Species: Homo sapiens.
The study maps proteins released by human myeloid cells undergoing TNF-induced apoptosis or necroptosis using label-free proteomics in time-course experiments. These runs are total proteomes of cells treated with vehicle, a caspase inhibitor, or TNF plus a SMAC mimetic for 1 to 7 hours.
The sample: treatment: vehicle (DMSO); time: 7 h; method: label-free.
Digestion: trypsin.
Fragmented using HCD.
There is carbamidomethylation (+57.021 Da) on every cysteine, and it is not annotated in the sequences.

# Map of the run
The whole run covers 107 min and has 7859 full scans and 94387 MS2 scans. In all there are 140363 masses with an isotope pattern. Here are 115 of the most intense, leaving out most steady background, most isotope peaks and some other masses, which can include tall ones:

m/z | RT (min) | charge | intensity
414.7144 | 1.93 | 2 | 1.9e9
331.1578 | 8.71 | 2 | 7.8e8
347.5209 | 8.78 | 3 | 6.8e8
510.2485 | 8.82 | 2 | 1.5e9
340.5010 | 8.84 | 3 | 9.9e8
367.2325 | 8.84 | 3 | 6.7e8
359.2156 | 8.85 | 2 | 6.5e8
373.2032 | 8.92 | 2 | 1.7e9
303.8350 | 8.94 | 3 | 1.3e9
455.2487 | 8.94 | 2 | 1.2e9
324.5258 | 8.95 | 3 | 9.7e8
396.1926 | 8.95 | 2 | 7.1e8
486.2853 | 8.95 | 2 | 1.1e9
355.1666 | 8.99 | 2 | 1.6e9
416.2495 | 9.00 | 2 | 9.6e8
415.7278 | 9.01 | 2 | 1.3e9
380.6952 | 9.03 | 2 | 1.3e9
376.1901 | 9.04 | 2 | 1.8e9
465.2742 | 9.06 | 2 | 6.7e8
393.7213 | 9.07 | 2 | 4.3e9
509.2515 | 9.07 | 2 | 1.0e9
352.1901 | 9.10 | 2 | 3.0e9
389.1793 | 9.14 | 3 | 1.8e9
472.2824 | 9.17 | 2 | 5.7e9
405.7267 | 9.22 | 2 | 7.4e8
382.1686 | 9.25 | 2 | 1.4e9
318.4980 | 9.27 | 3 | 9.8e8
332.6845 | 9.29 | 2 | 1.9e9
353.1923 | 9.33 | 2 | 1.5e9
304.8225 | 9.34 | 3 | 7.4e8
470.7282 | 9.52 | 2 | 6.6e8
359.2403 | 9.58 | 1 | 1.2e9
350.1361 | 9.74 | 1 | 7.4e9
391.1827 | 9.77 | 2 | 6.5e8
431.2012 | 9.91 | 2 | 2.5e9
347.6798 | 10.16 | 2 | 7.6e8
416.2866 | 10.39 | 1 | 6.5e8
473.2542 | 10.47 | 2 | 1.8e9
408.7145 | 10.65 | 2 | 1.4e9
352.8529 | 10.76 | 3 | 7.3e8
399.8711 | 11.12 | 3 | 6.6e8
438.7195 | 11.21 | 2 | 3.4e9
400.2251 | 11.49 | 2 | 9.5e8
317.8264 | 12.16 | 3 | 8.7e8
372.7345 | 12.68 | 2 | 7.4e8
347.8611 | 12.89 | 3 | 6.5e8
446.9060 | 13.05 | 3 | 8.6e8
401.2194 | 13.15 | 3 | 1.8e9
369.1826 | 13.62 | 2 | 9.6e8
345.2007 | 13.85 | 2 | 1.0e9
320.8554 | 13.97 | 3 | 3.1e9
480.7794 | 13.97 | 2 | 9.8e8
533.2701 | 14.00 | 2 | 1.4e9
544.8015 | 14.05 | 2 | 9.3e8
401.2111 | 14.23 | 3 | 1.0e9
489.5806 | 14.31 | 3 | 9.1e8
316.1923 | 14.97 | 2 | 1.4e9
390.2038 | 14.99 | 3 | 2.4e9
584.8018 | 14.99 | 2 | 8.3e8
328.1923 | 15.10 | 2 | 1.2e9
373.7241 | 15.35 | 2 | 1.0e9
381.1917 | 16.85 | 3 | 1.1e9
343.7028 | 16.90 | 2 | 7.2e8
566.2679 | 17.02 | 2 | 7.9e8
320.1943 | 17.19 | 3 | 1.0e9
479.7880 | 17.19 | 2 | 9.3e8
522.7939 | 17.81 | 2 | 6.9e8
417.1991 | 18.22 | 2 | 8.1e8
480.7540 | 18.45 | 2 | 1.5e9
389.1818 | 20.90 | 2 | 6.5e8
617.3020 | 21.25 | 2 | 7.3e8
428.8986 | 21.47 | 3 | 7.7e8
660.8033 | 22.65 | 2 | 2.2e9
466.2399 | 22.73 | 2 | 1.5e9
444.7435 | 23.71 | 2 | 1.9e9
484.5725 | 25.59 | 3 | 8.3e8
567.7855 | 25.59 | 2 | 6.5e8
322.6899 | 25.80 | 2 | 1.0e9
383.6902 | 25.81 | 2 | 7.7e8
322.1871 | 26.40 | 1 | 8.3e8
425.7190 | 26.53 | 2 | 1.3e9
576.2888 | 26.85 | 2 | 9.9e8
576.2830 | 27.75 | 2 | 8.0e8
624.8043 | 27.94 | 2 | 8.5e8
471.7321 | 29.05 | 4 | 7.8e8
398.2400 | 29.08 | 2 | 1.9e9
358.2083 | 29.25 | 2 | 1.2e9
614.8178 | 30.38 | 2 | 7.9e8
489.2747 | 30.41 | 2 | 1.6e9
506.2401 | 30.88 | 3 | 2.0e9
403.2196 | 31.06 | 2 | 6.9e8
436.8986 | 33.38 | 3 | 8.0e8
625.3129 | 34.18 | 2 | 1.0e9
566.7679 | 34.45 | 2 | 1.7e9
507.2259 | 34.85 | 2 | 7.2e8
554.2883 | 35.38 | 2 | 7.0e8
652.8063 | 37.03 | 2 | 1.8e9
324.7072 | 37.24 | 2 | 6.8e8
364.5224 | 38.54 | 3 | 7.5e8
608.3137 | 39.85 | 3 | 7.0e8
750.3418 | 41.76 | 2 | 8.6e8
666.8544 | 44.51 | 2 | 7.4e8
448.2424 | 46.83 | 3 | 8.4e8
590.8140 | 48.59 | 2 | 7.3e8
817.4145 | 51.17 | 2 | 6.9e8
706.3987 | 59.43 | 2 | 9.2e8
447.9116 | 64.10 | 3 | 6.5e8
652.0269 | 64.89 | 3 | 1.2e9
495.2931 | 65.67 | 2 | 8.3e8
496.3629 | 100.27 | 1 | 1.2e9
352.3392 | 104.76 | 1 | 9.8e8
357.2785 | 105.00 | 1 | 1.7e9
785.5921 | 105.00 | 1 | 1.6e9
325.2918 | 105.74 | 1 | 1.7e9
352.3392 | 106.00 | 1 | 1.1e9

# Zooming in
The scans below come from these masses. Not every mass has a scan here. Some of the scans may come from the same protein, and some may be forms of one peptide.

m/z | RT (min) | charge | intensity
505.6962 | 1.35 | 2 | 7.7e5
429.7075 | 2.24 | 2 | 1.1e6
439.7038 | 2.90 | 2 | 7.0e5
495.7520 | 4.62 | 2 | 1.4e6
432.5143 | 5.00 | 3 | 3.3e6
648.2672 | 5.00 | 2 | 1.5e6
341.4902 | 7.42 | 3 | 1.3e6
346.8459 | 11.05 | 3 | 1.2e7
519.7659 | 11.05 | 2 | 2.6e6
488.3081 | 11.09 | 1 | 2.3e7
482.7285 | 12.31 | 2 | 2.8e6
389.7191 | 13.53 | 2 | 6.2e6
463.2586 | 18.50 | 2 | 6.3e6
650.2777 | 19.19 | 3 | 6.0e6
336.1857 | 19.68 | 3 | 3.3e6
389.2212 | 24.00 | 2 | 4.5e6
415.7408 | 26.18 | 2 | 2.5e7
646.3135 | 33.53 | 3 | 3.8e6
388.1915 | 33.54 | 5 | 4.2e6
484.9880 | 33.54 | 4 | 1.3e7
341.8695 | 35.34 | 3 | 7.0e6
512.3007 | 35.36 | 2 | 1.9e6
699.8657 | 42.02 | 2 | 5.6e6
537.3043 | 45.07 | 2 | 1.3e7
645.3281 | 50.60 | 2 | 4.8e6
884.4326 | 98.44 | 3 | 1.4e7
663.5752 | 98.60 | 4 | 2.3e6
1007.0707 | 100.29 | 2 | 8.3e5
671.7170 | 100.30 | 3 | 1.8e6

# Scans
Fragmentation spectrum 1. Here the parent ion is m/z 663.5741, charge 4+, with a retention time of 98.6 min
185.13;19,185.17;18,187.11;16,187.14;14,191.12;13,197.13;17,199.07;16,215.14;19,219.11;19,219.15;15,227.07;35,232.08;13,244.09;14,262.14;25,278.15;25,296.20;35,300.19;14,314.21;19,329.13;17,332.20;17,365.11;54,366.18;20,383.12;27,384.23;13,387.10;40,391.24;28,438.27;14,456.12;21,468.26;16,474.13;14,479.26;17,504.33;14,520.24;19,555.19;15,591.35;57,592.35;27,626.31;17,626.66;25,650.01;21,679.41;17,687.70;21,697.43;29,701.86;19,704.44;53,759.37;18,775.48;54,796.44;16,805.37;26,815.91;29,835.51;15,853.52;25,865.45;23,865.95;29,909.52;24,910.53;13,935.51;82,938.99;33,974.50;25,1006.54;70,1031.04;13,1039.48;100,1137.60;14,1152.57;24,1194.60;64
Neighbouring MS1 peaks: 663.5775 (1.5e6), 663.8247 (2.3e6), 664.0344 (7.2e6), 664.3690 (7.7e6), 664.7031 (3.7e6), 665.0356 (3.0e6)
Hits: {"EDCSVLAFVLDHLLPHTQNAEDK": 0.99}
Protein: E3 ubiquitin-protein ligase HUWE1 (HUWE1, Q7Z6Z7)
Identified fragments: 227.07 b2-H2O, 262.14 y2, 300.19 int SVL, 332.20 int LAF, 366.18 int LDH, 387.10 b3-H2O, 474.13 b4-H2O, 479.26 int LDHL, 520.24 y9(2+), 687.70 y18(3+), 701.86 y12(2+), 759.37 y13(2+), 805.37 y7, 815.91 y14(2+), 865.45 y15(2+), 865.95 y15(2+) M+1, 938.99 y16(2+), 1031.04 y18(2+), 1039.48 y9, 1152.57 y10
Probably mixed in: ITVVGVGAVGMACAISILMK/3 at m/z 664.04, with 215.14 b2, 278.15 y2, 314.21 b3, 391.24 y3, 591.35 y5, 697.43 b8, 704.44 y6, 775.48 y7, 853.52 b10, 935.51 y8, 1006.54 y9, 1194.60 y11

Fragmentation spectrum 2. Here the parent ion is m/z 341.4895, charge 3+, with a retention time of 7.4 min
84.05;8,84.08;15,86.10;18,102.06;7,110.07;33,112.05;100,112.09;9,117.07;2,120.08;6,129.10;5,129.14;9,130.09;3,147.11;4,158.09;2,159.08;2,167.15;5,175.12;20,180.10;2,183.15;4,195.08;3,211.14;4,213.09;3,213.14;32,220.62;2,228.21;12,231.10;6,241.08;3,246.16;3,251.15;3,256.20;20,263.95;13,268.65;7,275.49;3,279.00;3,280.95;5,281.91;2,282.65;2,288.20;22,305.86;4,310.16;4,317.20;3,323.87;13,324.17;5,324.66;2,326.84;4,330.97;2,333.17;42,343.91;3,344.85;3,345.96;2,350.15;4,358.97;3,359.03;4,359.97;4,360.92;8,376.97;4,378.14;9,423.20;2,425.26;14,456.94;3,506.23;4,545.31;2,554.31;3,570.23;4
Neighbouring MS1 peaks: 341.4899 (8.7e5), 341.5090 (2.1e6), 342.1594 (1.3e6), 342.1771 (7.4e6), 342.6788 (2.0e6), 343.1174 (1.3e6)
Hits: {"SGSFHSSGEK": 0.60}
Protein: Pre-B-cell leukemia transcription factor-interacting protein 1 (PBXIP1, Q96AQ6), if the peptide is right
Identified fragments: 84.05 imm E-H2O, 84.08 imm K-NH3, 102.06 imm E, 110.07 imm H, 117.07 a2, 120.08 imm F, 129.10 y1-H2O, 130.09 y1-NH3, 147.11 y1, 333.17 y3

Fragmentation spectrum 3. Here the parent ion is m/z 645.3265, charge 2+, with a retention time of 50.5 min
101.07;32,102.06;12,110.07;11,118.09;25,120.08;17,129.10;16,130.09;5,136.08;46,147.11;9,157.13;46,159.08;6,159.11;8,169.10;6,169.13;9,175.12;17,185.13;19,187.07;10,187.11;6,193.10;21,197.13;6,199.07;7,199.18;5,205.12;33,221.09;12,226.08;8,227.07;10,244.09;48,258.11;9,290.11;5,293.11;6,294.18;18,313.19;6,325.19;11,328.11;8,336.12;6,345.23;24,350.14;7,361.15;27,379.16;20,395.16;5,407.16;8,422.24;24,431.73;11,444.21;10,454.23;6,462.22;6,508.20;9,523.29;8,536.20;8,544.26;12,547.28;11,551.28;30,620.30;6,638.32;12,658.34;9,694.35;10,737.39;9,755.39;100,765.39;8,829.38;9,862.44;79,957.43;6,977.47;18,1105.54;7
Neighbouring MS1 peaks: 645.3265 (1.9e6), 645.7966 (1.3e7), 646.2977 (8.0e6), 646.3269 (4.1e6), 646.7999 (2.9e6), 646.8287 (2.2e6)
Hits: {"AIQDPAFSDGIR": 0.99}
Protein: E3 ubiquitin-protein ligase HUWE1 (HUWE1, Q7Z6Z7)
Identified fragments: 101.07 imm Q, 120.08 imm F, 157.13 a2, 175.12 y1, 185.13 b2, 313.19 b3, 345.23 y3, 350.14 int FSD, 431.73 y8(2+), 454.23 int IQDP, 544.26 y10-H2O(2+), 547.28 y5, 694.35 y6, 765.39 y7, 862.44 y8, 977.47 y9, 1105.54 y10
Probably mixed in: ADGYEPPVQESV/2 at m/z 645.80, with 118.09 y1, 187.07 b2, 205.12 y2, 244.09 b3, 407.16 b4, 536.20 b5, 658.34 y6, 755.39 y7, 829.38 b8, 957.43 b9

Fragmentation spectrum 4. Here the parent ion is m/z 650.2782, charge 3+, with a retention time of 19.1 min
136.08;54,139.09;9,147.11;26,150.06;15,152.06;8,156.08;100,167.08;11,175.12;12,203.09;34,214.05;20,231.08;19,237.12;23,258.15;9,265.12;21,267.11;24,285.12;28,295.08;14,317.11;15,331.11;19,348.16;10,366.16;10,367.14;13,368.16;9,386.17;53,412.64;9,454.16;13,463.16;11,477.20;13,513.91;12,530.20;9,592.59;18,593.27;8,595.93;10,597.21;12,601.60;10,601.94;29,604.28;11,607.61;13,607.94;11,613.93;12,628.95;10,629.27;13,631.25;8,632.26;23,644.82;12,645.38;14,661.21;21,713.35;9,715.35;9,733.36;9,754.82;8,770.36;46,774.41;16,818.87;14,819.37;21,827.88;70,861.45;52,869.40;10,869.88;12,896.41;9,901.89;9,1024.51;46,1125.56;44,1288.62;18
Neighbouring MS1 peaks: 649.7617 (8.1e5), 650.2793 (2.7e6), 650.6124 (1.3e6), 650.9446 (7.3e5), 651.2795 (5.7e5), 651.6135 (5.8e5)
Hits: no confident match

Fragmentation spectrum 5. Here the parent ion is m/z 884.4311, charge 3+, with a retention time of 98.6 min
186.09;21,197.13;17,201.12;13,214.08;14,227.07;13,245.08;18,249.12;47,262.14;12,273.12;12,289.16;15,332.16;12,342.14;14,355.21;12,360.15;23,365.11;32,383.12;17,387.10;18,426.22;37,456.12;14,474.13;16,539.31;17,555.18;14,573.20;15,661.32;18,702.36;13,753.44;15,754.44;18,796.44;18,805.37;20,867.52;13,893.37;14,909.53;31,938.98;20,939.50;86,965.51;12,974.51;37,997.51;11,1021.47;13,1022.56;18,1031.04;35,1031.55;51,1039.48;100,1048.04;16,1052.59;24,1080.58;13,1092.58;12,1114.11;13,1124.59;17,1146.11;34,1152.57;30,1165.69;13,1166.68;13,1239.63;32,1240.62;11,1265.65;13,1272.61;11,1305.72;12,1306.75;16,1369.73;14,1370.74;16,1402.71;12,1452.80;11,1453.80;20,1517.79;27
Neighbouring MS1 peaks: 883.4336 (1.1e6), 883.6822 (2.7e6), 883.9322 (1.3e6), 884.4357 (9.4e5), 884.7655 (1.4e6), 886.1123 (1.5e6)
Same neutral mass as scan 1, in a different charge state and at about the same time. The peaks in common include that scan's y2, y7, y9, y10, y16(2+) and y18(2+).
Hits: {"EDCSVLAFVLDHLLPHTQNAEDK": 0.99}
Protein: E3 ubiquitin-protein ligase HUWE1 (HUWE1, Q7Z6Z7)
Identified fragments: 227.07 b2-H2O, 245.08 b2, 262.14 y2, 387.10 b3-H2O, 474.13 b4-H2O, 573.20 b5-H2O, 805.37 y7, 938.98 y16(2+), 974.51 y17(2+), 1021.47 b9, 1031.04 y18(2+), 1031.55 y18(2+) M+1, 1039.48 y9, 1080.58 y19(2+), 1152.57 y10, 1265.65 y11, 1402.71 y12

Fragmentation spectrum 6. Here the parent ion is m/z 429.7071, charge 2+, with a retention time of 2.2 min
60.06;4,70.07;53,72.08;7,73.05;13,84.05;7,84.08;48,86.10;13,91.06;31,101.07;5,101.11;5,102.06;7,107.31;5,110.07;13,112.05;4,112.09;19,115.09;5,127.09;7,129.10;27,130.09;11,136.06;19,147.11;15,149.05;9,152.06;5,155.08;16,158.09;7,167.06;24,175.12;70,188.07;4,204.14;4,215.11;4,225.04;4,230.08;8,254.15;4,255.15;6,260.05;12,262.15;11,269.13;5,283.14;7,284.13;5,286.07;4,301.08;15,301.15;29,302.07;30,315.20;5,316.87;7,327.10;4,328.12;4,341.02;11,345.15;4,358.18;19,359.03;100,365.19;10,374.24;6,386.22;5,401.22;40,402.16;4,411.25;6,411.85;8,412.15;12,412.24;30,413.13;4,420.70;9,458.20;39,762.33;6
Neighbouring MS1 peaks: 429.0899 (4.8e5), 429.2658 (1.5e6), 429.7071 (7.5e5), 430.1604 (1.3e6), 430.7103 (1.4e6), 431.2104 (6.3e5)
Hits: {"ERGDPER": 0.70}
Protein: Protein OS-9 (OS9, Q13438), if the peptide is right
Identified fragments: 70.07 imm P, 84.05 imm E-H2O, 102.06 a1, 112.09 imm R-NH3, 158.09 y1-NH3, 175.12 y1, 269.13 b2-NH3, 365.19 y6(2+), 401.22 y3, 420.70 parent-H2O(2+), 458.20 b4

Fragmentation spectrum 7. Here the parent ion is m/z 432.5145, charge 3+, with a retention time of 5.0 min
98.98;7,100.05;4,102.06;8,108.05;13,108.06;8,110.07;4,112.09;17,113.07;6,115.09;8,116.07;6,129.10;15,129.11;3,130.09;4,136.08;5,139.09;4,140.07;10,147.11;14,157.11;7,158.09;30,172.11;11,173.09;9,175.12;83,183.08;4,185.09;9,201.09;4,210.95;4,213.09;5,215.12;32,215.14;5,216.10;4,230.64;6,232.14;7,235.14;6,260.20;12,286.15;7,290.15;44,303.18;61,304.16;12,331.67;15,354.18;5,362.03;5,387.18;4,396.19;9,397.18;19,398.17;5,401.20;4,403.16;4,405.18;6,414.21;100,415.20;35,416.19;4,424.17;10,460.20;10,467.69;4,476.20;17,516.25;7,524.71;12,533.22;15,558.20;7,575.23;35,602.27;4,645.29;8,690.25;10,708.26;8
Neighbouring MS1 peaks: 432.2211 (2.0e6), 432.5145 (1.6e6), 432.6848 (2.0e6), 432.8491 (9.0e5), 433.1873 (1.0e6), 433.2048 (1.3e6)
Hits: {"ETNCESDRER": 0.99}
Protein: E3 ubiquitin-protein ligase HUWE1 (HUWE1, Q7Z6Z7)
Identified fragments: 102.06 a1, 112.09 imm R-NH3, 129.11 imm R, 157.11 y1-H2O, 158.09 y1-NH3, 175.12 y1, 213.09 b2-H2O, 230.64 y3(2+), 286.15 y2-H2O, 304.16 y2, 331.67 y5(2+), 387.18 y6-H2O(2+), 396.19 y6(2+), 467.69 y7-NH3(2+), 476.20 y7(2+), 524.71 y8-NH3(2+), 533.22 y8(2+), 645.29 y5-NH3
Probably mixed in: RGMDDDR/2 at m/z 432.68, with 290.15 y2, 405.18 y3, 460.20 b4, 575.23 b5, 690.25 b6, 708.26 y6

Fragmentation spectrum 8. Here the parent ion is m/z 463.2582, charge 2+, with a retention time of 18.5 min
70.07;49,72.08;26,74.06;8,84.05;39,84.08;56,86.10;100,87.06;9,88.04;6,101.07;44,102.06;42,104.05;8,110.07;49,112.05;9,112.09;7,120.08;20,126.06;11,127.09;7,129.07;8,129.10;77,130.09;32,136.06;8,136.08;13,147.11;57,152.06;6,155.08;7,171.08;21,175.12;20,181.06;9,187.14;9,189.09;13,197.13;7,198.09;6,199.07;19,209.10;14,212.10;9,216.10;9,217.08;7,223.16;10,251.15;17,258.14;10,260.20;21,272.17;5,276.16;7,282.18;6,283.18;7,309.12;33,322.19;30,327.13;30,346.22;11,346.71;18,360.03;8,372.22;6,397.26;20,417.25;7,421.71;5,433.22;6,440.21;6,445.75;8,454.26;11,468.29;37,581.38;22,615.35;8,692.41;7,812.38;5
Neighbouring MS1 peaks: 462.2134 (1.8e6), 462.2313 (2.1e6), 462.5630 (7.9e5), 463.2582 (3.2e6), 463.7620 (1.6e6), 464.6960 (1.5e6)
Hits: {"ESQLAHIK": 0.99}
Protein: E3 ubiquitin-protein ligase HUWE1 (HUWE1, Q7Z6Z7)
Identified fragments: 84.05 imm E-H2O, 84.08 imm K-NH3, 86.10 imm L/I, 101.07 imm Q, 102.06 a1, 110.07 imm H, 129.10 y1-H2O, 130.09 y1-NH3, 147.11 y1, 189.09 a2, 198.09 int SQ-H2O, 199.07 b2-H2O, 209.10 int AH, 216.10 int SQ, 217.08 b2, 223.16 int HI-CO, 251.15 int HI, 260.20 y2, 322.19 int LAH, 327.13 b3-H2O, 346.71 y6-NH3(2+), 397.26 y3, 440.21 b4-H2O, 454.26 parent-H2O(2+), 468.29 y4, 581.38 y5, 692.41 y6-NH3

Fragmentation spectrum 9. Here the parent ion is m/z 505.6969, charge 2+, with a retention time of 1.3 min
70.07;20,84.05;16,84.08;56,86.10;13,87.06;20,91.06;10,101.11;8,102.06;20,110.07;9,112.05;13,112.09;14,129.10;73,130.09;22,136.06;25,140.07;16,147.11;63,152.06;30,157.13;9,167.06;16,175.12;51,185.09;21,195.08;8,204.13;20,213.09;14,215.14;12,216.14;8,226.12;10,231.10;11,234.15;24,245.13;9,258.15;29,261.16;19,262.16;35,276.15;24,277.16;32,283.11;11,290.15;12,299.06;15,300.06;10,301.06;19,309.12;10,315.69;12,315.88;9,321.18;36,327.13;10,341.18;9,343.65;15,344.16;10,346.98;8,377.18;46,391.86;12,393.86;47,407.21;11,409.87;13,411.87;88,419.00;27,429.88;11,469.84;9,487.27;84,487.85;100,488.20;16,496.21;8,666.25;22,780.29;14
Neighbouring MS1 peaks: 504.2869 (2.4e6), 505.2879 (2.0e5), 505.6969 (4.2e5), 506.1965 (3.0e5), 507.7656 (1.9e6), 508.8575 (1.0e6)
Hits: {"ETNCESDR": 0.90}
Protein: E3 ubiquitin-protein ligase HUWE1 (HUWE1, Q7Z6Z7)
Identified fragments: 84.05 imm E-H2O, 87.06 imm N, 102.06 a1, 112.09 imm R-NH3, 175.12 y1, 213.09 b2-H2O, 231.10 b2, 290.15 y2, 327.13 b3-H2O, 377.18 y3, 666.25 y5, 780.29 y6

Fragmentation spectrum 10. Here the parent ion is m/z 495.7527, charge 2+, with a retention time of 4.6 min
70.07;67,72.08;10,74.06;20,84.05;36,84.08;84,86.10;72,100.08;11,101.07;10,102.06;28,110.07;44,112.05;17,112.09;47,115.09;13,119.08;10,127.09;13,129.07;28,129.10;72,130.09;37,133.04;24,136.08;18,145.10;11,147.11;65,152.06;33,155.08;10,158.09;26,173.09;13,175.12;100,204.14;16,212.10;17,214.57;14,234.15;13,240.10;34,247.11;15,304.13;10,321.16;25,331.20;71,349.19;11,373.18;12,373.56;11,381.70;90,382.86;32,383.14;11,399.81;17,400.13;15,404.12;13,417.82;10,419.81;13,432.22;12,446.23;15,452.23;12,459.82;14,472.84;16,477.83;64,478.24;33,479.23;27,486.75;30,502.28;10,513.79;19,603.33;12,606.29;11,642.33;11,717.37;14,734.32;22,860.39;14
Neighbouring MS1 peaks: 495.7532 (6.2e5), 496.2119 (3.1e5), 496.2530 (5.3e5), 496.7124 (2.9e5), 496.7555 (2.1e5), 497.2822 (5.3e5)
Hits: {"ATTNTQAQR": 0.90}
Protein: Serine protease FAM111A (FAM111A, Q96PZ2)
Identified fragments: 74.06 imm T, 84.05 imm Q-NH3, 101.07 imm Q, 112.09 imm R-NH3, 145.10 a2, 155.08 b2-H2O, 158.09 y1-NH3, 173.09 b2, 175.12 y1, 486.75 parent-H2O(2+), 502.28 y4, 603.33 y5, 717.37 y6

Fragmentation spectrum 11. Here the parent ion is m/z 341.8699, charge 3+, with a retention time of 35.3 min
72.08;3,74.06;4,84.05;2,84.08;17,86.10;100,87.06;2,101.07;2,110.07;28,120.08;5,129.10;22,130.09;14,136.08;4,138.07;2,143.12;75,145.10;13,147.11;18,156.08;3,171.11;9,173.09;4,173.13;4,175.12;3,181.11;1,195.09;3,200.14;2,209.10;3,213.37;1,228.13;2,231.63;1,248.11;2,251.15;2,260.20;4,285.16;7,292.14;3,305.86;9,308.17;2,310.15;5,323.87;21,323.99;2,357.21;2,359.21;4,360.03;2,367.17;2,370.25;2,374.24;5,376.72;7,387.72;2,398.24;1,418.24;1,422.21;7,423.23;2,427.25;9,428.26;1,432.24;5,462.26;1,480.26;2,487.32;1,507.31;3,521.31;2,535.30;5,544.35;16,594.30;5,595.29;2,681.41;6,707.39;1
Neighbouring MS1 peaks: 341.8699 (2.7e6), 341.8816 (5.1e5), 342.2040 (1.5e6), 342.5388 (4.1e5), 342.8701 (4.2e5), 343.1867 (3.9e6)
Hits: {"GLTAHGINIK": 0.99}
Protein: Probable cysteine--tRNA ligase, mitochondrial (CARS2, Q9HA77)
Identified fragments: 74.06 y1(2+), 84.08 imm K-NH3, 86.10 imm L/I, 87.06 imm N, 110.07 imm H, 129.10 y1-H2O, 130.09 y1-NH3, 143.12 a2, 145.10 int TA-CO, 147.11 y1, 171.11 b2, 173.09 int TA, 181.11 int AH-CO, 195.09 int HG, 200.14 int IN-CO, 209.10 int AH, 228.13 int IN, 231.63 b5-H2O(2+), 260.20 y2, 285.16 int GIN, 292.14 int TAH-H2O, 308.17 int HGI, 310.15 int TAH, 357.21 y3-NH3, 367.17 int TAHG, 374.24 y3, 376.72 y7(2+), 398.24 int GINI, 418.24 y8-H2O(2+), 422.21 int HGIN, 427.25 y8(2+), 480.26 b5, 487.32 y4, 544.35 y5, 681.41 y6

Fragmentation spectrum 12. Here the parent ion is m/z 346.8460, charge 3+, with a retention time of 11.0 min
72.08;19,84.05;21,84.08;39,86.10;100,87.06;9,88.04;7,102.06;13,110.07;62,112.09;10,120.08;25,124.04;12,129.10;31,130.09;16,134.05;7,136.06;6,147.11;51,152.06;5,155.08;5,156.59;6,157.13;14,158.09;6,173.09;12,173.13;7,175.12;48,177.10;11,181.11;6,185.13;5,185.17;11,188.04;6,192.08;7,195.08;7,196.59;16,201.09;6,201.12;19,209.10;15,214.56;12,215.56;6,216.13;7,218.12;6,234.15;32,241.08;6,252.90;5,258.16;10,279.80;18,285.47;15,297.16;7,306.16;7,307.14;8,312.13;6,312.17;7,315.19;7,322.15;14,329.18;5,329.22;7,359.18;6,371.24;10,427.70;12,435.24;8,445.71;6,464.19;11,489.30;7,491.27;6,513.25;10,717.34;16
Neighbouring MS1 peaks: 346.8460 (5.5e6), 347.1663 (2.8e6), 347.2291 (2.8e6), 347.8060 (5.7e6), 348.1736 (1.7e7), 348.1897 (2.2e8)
Hits: {"LAHGFSNHR": 0.99}
Protein: E3 ubiquitin-protein ligase HUWE1 (HUWE1, Q7Z6Z7)
Identified fragments: 86.10 imm L/I, 87.06 imm N, 110.07 imm H, 112.09 imm R-NH3, 120.08 imm F, 156.59 y2(2+), 157.13 a2, 158.09 y1-NH3, 175.12 y1, 185.13 b2, 285.47 y7(3+), 312.17 y2, 322.15 y5-NH3(2+), 359.18 y6(2+), 427.70 y7(2+), 513.25 y4, 717.34 y6

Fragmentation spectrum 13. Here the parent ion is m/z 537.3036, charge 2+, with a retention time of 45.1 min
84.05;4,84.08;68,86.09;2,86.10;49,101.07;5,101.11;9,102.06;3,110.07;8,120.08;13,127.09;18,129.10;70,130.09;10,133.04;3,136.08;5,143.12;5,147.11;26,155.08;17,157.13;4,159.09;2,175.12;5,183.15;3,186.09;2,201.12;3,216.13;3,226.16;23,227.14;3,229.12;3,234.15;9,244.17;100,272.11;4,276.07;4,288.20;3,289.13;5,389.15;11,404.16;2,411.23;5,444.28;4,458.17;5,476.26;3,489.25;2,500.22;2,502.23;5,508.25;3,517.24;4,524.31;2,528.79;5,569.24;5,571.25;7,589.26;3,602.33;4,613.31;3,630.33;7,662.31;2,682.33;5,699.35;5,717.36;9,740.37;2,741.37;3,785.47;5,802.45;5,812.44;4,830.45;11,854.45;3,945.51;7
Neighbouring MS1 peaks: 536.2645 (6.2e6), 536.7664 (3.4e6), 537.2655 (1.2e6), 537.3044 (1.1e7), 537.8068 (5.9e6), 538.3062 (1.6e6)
Hits: {"KCDLISIPK": 0.99}
Protein: Coronin-1C (CORO1C, Q9ULV4)
Identified fragments: 84.08 imm K-NH3, 86.10 imm L/I, 101.11 a1, 129.10 y1-H2O, 130.09 y1-NH3, 133.04 imm C(cam), 147.11 y1, 201.12 int IS, 226.16 y2-H2O, 227.14 y2-NH3, 229.12 int DL, 244.17 y2, 272.11 b2-NH3, 276.07 int CD, 289.13 b2, 389.15 int CDL, 404.16 b3, 444.28 y4, 489.25 a4, 500.22 b4-NH3, 502.23 int CDLI, 517.24 b4, 528.79 parent-NH3(2+), 602.33 a5, 613.31 b5-NH3, 630.33 b5, 699.35 b6-H2O, 717.36 b6, 785.47 y7, 802.45 a7, 812.44 b7-H2O, 830.45 b7, 945.51 y8

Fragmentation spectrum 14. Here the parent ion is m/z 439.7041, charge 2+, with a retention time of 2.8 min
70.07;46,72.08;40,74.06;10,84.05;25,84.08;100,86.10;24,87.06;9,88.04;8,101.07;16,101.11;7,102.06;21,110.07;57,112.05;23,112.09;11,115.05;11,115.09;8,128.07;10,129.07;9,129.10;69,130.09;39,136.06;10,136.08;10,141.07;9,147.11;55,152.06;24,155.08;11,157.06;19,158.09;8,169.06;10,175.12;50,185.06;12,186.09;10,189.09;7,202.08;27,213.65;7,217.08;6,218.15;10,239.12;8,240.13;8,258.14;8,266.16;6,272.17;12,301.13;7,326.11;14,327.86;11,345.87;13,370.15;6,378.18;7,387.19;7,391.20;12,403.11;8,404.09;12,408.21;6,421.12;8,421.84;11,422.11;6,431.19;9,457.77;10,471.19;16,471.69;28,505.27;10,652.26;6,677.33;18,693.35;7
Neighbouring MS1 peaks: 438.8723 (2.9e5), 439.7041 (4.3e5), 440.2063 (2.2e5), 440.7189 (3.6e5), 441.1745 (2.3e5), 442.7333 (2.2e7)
Hits: {"SNTEYHK": 0.60}
Protein: E3 ubiquitin-protein ligase HUWE1 (HUWE1, Q7Z6Z7), if the peptide is right
Identified fragments: 74.06 imm T, 84.05 imm E-H2O, 84.08 imm K-NH3, 87.06 imm N, 101.11 imm K, 102.06 imm E, 110.07 imm H, 129.10 y1-H2O, 130.09 y1-NH3, 136.08 imm Y, 147.11 y1, 185.06 b2-NH3, 202.08 b2, 266.16 y2-H2O, 387.19 y6-H2O(2+), 431.19 parent-NH3(2+), 677.33 y5

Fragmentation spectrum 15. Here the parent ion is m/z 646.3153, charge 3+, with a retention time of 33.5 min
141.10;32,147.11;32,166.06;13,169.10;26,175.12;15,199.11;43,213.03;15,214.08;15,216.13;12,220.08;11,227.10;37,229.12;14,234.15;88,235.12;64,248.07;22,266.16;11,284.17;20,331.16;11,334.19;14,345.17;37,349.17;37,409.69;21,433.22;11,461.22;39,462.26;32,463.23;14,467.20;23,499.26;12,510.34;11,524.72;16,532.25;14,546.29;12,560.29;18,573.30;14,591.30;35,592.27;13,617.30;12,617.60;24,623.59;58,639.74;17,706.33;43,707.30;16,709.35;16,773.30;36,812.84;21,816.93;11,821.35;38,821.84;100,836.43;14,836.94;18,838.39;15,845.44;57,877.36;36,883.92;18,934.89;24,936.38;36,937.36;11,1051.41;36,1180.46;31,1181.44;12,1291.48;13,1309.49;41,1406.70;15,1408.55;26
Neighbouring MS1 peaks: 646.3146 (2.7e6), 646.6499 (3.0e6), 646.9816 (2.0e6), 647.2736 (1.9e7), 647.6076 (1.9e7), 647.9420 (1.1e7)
Hits: {"SCGSSSHENRPLDLLHK": 0.90}
Protein: E3 ubiquitin-protein ligase HUWE1 (HUWE1, Q7Z6Z7)
Identified fragments: 147.11 y1, 220.08 a2, 248.07 b2, 266.16 y2-H2O, 284.17 y2, 510.34 y4, 816.93 y14(2+), 836.43 y15-H2O(2+), 836.94 y15-H2O(2+) M+1, 845.44 y15(2+)
Probably mixed in: APEPHVEEDDDDELDSK/3 at m/z 647.27, with 169.10 b2, 234.15 y2, 349.17 y3, 462.26 y4, 532.25 b5, 591.30 y5, 706.33 y6, 821.35 y7, 936.38 y8, 1051.41 y9, 1180.46 y10, 1309.49 y11

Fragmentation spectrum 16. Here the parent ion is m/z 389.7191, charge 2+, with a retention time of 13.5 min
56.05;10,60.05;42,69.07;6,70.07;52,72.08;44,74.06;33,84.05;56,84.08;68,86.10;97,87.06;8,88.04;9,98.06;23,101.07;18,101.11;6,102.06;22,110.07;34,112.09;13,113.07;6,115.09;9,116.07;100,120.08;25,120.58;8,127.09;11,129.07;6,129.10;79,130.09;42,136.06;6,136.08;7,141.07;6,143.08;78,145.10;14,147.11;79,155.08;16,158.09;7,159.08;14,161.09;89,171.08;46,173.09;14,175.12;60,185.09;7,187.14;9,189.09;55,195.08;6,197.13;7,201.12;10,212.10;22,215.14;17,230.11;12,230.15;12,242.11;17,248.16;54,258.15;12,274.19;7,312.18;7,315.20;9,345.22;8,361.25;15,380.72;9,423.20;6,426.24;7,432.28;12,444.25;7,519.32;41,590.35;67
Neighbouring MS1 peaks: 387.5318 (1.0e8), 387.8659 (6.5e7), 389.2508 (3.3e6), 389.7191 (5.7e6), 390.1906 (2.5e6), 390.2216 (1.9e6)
Hits: {"STASALTK": 0.99}
Protein: E3 ubiquitin-protein ligase HUWE1 (HUWE1, Q7Z6Z7)
Identified fragments: 60.05 a1, 74.06 imm T, 84.08 imm K-NH3, 86.10 imm L/I, 101.11 imm K, 129.10 y1-H2O, 130.09 y1-NH3, 147.11 y1, 161.09 a2, 171.08 b2-H2O, 189.09 b2, 212.10 int ASA-H2O, 230.11 int ASA, 230.15 y2-H2O, 242.11 b3-H2O, 248.16 y2, 361.25 y3, 380.72 parent-H2O(2+), 432.28 y4, 519.32 y5, 590.35 y6

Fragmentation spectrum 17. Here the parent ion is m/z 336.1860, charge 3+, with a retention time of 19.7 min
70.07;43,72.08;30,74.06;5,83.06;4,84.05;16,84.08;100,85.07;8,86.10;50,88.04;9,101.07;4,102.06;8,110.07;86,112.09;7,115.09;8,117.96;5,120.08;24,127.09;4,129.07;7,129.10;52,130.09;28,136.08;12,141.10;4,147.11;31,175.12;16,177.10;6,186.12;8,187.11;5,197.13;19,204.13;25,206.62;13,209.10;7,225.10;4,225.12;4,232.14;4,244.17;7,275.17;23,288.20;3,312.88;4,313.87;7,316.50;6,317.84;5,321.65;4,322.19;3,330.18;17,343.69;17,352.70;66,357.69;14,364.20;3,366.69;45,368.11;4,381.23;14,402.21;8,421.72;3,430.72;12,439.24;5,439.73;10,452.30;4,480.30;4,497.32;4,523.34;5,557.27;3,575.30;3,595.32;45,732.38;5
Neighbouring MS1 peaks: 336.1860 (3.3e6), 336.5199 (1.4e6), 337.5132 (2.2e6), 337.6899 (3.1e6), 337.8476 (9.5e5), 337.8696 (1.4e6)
Hits: {"(pyro)-QIRVDHAGK": 0.99}
Protein: RNA-binding protein 3 (RBM3, P98179)
Identified fragments: 72.08 imm V, 74.06 y1(2+), 84.05 a1, 84.08 imm K-NH3, 86.10 imm L/I, 88.04 imm D, 101.07 imm Q, 110.07 imm H, 112.09 imm R-NH3, 129.07 int AG, 129.10 y1-H2O, 130.09 y1-NH3, 147.11 y1, 186.12 y2-H2O, 187.11 y2-NH3, 197.13 a2, 204.13 y2, 206.62 y4(2+), 209.10 int HA, 225.12 b2, 275.17 y3, 330.18 parent-H2O(3+), 357.69 b6-H2O(2+), 364.20 b3-NH3, 366.69 b6(2+), 381.23 b3, 402.21 b7(2+), 421.72 b8-H2O(2+), 430.72 b8(2+), 452.30 a4, 480.30 b4, 595.32 b5, 732.38 b6

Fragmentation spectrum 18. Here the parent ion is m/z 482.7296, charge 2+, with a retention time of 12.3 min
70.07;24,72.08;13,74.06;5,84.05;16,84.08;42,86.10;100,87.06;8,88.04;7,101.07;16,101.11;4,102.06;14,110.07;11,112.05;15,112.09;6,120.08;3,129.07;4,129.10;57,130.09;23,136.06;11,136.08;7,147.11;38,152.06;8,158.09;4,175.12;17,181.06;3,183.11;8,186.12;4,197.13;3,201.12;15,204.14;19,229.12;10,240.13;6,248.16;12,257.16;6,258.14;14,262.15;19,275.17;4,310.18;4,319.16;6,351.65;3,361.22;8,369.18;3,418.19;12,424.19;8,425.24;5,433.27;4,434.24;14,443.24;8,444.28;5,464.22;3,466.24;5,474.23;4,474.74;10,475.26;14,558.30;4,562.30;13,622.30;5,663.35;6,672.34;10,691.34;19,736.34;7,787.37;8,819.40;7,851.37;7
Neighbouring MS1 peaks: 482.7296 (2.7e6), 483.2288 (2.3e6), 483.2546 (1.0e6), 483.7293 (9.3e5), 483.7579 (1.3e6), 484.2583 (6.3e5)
Hits: {"LDNM(ox)NVSR": 0.99}
Protein: E3 ubiquitin-protein ligase HUWE1 (HUWE1, Q7Z6Z7)
Identified fragments: 72.08 imm V, 86.10 imm L/I, 87.06 imm N, 88.04 imm D, 112.09 imm R-NH3, 158.09 y1-NH3, 175.12 y1, 201.12 a2, 229.12 b2, 262.15 y2, 361.22 y3, 474.23 parent-NH3(2+), 475.26 y4, 558.30 y5-CH4SO, 622.30 y5, 672.34 y6-CH4SO, 736.34 y6, 787.37 y7-CH4SO, 851.37 y7

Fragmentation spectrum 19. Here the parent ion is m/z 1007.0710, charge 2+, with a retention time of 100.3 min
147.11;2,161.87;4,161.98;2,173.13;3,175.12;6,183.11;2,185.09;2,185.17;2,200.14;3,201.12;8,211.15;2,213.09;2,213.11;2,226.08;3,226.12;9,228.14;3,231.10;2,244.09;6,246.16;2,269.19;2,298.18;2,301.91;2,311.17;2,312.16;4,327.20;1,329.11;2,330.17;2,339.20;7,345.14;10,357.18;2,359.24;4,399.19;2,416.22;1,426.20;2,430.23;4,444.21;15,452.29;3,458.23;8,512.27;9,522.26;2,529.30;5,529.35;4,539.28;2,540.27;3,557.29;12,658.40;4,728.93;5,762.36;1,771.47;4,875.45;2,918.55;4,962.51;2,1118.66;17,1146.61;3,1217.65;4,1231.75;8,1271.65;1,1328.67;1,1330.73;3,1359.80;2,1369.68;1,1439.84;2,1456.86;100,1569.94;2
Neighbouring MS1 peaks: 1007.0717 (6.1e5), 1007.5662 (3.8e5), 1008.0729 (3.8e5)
Hits: {"VTENIPQIISFIEGIIAR": 0.99}
Protein: Probable cysteine--tRNA ligase, mitochondrial (CARS2, Q9HA77)
Identified fragments: 173.13 a2, 175.12 y1, 183.11 b2-H2O, 200.14 int NI-CO, 201.12 b2, 211.15 int IP, 226.08 int EN-H2O, 226.12 int PQ, 228.14 int NI, 231.10 int TE, 244.09 int EN, 246.16 y2, 312.16 b3-H2O, 330.17 b3, 339.20 int IPQ, 345.14 int TEN, 357.18 int ENI, 359.24 y3, 416.22 a4, 426.20 b4-H2O, 444.21 b4, 452.29 int IPQI, 458.23 int TENI, 529.30 a5, 539.28 b5-H2O, 540.27 b5-NH3, 557.29 b5, 658.40 y6, 728.93 y13(2+), 771.47 y7, 918.55 y8, 1118.66 y10, 1231.75 y11, 1359.80 y12, 1439.84 y13-NH3, 1456.86 y13, 1569.94 y14

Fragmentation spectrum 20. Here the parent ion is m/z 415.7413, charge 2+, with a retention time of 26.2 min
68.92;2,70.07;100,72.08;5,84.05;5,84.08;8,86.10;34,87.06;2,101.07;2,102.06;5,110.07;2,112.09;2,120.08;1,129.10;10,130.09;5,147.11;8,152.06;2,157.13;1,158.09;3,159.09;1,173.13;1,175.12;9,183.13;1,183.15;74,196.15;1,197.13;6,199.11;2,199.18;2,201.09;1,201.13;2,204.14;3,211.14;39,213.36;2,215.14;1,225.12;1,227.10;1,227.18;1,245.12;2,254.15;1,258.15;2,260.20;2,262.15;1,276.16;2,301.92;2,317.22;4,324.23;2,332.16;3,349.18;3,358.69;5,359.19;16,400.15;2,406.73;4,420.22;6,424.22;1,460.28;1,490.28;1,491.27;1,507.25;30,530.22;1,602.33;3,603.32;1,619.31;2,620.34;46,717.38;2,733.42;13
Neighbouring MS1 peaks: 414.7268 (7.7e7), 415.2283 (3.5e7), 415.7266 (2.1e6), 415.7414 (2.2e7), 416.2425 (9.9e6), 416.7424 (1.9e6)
Hits: {"PLLSASSR": 0.99}
Protein: E3 ubiquitin-protein ligase HUWE1 (HUWE1, Q7Z6Z7)
Identified fragments: 70.07 imm P, 86.10 imm L/I, 112.09 imm R-NH3, 158.09 y1-NH3, 173.13 int LS-CO, 175.12 y1, 183.15 a2, 199.18 int LL-CO, 201.13 int LS, 211.14 b2, 227.18 int LL, 245.12 y2-NH3, 262.15 y2, 324.23 b3, 332.16 y3-NH3, 349.18 y3, 406.73 parent-H2O(2+), 420.22 y4, 507.25 y5, 602.33 y6-H2O, 620.34 y6, 733.42 y7

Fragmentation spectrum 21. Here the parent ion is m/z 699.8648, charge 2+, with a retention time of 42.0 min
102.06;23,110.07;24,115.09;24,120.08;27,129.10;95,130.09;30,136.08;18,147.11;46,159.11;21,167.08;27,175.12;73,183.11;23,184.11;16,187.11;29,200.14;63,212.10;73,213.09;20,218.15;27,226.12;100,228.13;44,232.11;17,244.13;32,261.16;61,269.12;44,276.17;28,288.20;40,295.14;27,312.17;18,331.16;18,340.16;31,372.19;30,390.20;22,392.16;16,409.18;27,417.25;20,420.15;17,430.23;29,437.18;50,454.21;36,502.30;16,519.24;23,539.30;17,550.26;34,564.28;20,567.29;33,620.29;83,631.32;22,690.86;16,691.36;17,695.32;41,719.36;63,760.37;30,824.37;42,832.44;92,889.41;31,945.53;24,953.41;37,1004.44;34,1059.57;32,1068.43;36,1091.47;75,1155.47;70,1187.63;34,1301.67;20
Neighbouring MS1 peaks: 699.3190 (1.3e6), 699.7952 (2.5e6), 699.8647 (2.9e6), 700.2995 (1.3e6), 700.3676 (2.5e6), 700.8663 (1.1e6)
Hits: {"PNGANILVTEENK": 0.99}
Protein: E3 ubiquitin-protein ligase HUWE1 (HUWE1, Q7Z6Z7)
Identified fragments: 102.06 imm E, 129.10 y1-H2O, 130.09 y1-NH3, 147.11 y1, 184.11 a2, 200.14 int NI-CO, 212.10 b2, 228.13 int NI, 244.13 y2-NH3, 261.16 y2, 269.12 b3, 312.17 a4, 340.16 b4, 372.19 y3-H2O, 390.20 y3, 437.18 b5-NH3, 454.21 b5, 519.24 y4, 539.30 a6, 550.26 b6-NH3, 567.29 b6, 620.29 y5, 690.86 parent-H2O(2+), 691.36 parent-NH3(2+), 719.36 y6, 832.44 y7, 945.53 y8, 1059.57 y9, 1187.63 y11, 1301.67 y12

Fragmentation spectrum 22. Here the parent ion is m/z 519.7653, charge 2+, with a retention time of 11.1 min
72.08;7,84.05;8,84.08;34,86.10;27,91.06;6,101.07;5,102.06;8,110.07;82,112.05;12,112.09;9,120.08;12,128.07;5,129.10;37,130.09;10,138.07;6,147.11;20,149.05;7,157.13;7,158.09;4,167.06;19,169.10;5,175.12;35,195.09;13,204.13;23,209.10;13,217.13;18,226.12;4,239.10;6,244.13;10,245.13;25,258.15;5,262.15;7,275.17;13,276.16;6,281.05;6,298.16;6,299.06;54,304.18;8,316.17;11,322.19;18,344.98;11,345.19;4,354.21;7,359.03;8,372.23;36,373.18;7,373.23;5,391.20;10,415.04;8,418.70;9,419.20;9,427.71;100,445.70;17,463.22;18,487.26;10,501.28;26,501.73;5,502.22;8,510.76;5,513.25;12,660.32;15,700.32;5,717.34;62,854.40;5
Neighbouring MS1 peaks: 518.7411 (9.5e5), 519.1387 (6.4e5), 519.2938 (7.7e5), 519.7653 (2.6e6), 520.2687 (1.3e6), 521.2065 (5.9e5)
The same neutral mass as scan 12, at another charge and at about the same time. The peaks in common include scan 12's y1, y4, y6 and y7(2+).
Hits: {"LAHGFSNHR": 0.99}
Protein: E3 ubiquitin-protein ligase HUWE1 (HUWE1, Q7Z6Z7)
Identified fragments: 86.10 imm L/I, 110.07 imm H, 112.09 imm R-NH3, 120.08 imm F, 157.13 a2, 158.09 y1-NH3, 175.12 y1, 195.09 int HG, 209.10 int AH, 298.16 b6-H2O(2+), 304.18 b3-H2O, 322.19 b3, 418.70 y7-H2O(2+), 419.20 y7-NH3(2+), 427.71 y7(2+), 463.22 y8(2+), 510.76 parent-H2O(2+), 513.25 y4, 660.32 y5, 700.32 y6-NH3, 717.34 y6, 854.40 y7

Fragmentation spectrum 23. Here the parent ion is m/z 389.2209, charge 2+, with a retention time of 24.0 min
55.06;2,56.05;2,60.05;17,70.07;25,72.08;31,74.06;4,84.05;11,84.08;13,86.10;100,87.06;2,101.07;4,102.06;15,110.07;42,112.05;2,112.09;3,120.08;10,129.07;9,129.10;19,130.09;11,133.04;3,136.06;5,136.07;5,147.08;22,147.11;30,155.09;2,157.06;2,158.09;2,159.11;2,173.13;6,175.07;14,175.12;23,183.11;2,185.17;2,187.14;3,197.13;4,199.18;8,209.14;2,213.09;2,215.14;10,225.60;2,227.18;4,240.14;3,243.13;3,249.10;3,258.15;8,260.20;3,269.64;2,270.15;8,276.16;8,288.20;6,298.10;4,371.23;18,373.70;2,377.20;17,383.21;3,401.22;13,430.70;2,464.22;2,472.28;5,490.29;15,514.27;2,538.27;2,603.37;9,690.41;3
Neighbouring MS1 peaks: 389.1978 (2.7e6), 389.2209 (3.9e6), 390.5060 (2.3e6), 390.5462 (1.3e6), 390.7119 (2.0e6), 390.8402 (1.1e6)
Hits: {"SSLLTEK": 0.99}
Protein: E3 ubiquitin-protein ligase HUWE1 (HUWE1, Q7Z6Z7)
Identified fragments: 60.05 a1, 74.06 imm T, 84.05 imm E-H2O, 84.08 imm K-NH3, 86.10 imm L/I, 102.06 imm E, 129.10 y1-H2O, 130.09 y1-NH3, 147.08 a2, 147.11 y1, 157.06 b2-H2O, 175.07 b2, 187.14 int LT-CO, 197.13 int LT-H2O, 199.18 int LL-CO, 215.14 int LT, 227.18 int LL, 258.15 y2-H2O, 270.15 b3-H2O, 276.16 y2, 377.20 y3, 472.28 y4-H2O, 490.29 y4, 603.37 y5, 690.41 y6

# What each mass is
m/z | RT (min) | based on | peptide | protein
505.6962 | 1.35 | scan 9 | ETNCESDR | HUWE1
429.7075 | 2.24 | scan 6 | ERGDPER (uncertain) | OS9, if the peptide is right
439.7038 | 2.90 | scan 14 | SNTEYHK (uncertain) | HUWE1, if the peptide is right
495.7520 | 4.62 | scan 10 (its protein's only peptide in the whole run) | ATTNTQAQR | FAM111A (rests on one peptide)
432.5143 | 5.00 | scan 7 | ETNCESDRER | HUWE1
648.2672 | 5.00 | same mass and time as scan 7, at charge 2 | ETNCESDRER | HUWE1
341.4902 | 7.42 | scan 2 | SGSFHSSGEK (uncertain) | PBXIP1, if the peptide is right
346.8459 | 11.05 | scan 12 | LAHGFSNHR | HUWE1
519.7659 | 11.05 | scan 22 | LAHGFSNHR | HUWE1
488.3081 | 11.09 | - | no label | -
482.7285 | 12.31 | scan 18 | LDNM(ox)NVSR | HUWE1
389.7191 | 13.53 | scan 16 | STASALTK | HUWE1
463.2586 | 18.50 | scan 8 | ESQLAHIK | HUWE1
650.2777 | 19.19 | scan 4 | no label | -
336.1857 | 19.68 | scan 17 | (pyro)-QIRVDHAGK | RBM3
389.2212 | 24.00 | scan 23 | SSLLTEK | HUWE1
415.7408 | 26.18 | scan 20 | PLLSASSR | HUWE1
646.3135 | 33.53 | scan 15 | SCGSSSHENRPLDLLHK | HUWE1
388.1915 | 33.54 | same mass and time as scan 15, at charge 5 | SCGSSSHENRPLDLLHK | HUWE1
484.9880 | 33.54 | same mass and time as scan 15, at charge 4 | SCGSSSHENRPLDLLHK | HUWE1
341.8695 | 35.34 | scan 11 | GLTAHGINIK | CARS2
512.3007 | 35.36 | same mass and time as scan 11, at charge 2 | GLTAHGINIK | CARS2
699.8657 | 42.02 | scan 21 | PNGANILVTEENK | HUWE1
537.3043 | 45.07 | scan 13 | KCDLISIPK | CORO1C
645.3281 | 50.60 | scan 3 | AIQDPAFSDGIR | HUWE1
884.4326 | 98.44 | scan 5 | EDCSVLAFVLDHLLPHTQNAEDK | HUWE1
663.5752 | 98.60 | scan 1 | EDCSVLAFVLDHLLPHTQNAEDK | HUWE1
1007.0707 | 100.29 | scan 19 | VTENIPQIISFIEGIIAR | CARS2
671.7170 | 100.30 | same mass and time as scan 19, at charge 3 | VTENIPQIISFIEGIIAR | CARS2

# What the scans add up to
- Scans 1, 3, 5, 7, 8, 9, 12, 15, 16, 18, 20, 21, 22 and 23: 12 peptides of E3 ubiquitin-protein ligase HUWE1 (HUWE1, Q7Z6Z7). These scans cover residues 263-271, 518-529, 1051-1058, 1100-1107, 2104-2126, 3258-3274, 3358-3367, 3395-3402, 3446-3452, 3905-3912 and 4191-4203 of its 4374 residues. Scan 14 may belong here too.
- Scans 11 and 19: 2 peptides of Probable cysteine--tRNA ligase, mitochondrial (CARS2, Q9HA77). These scans cover residues 165-182 and 532-541 of its 564 residues.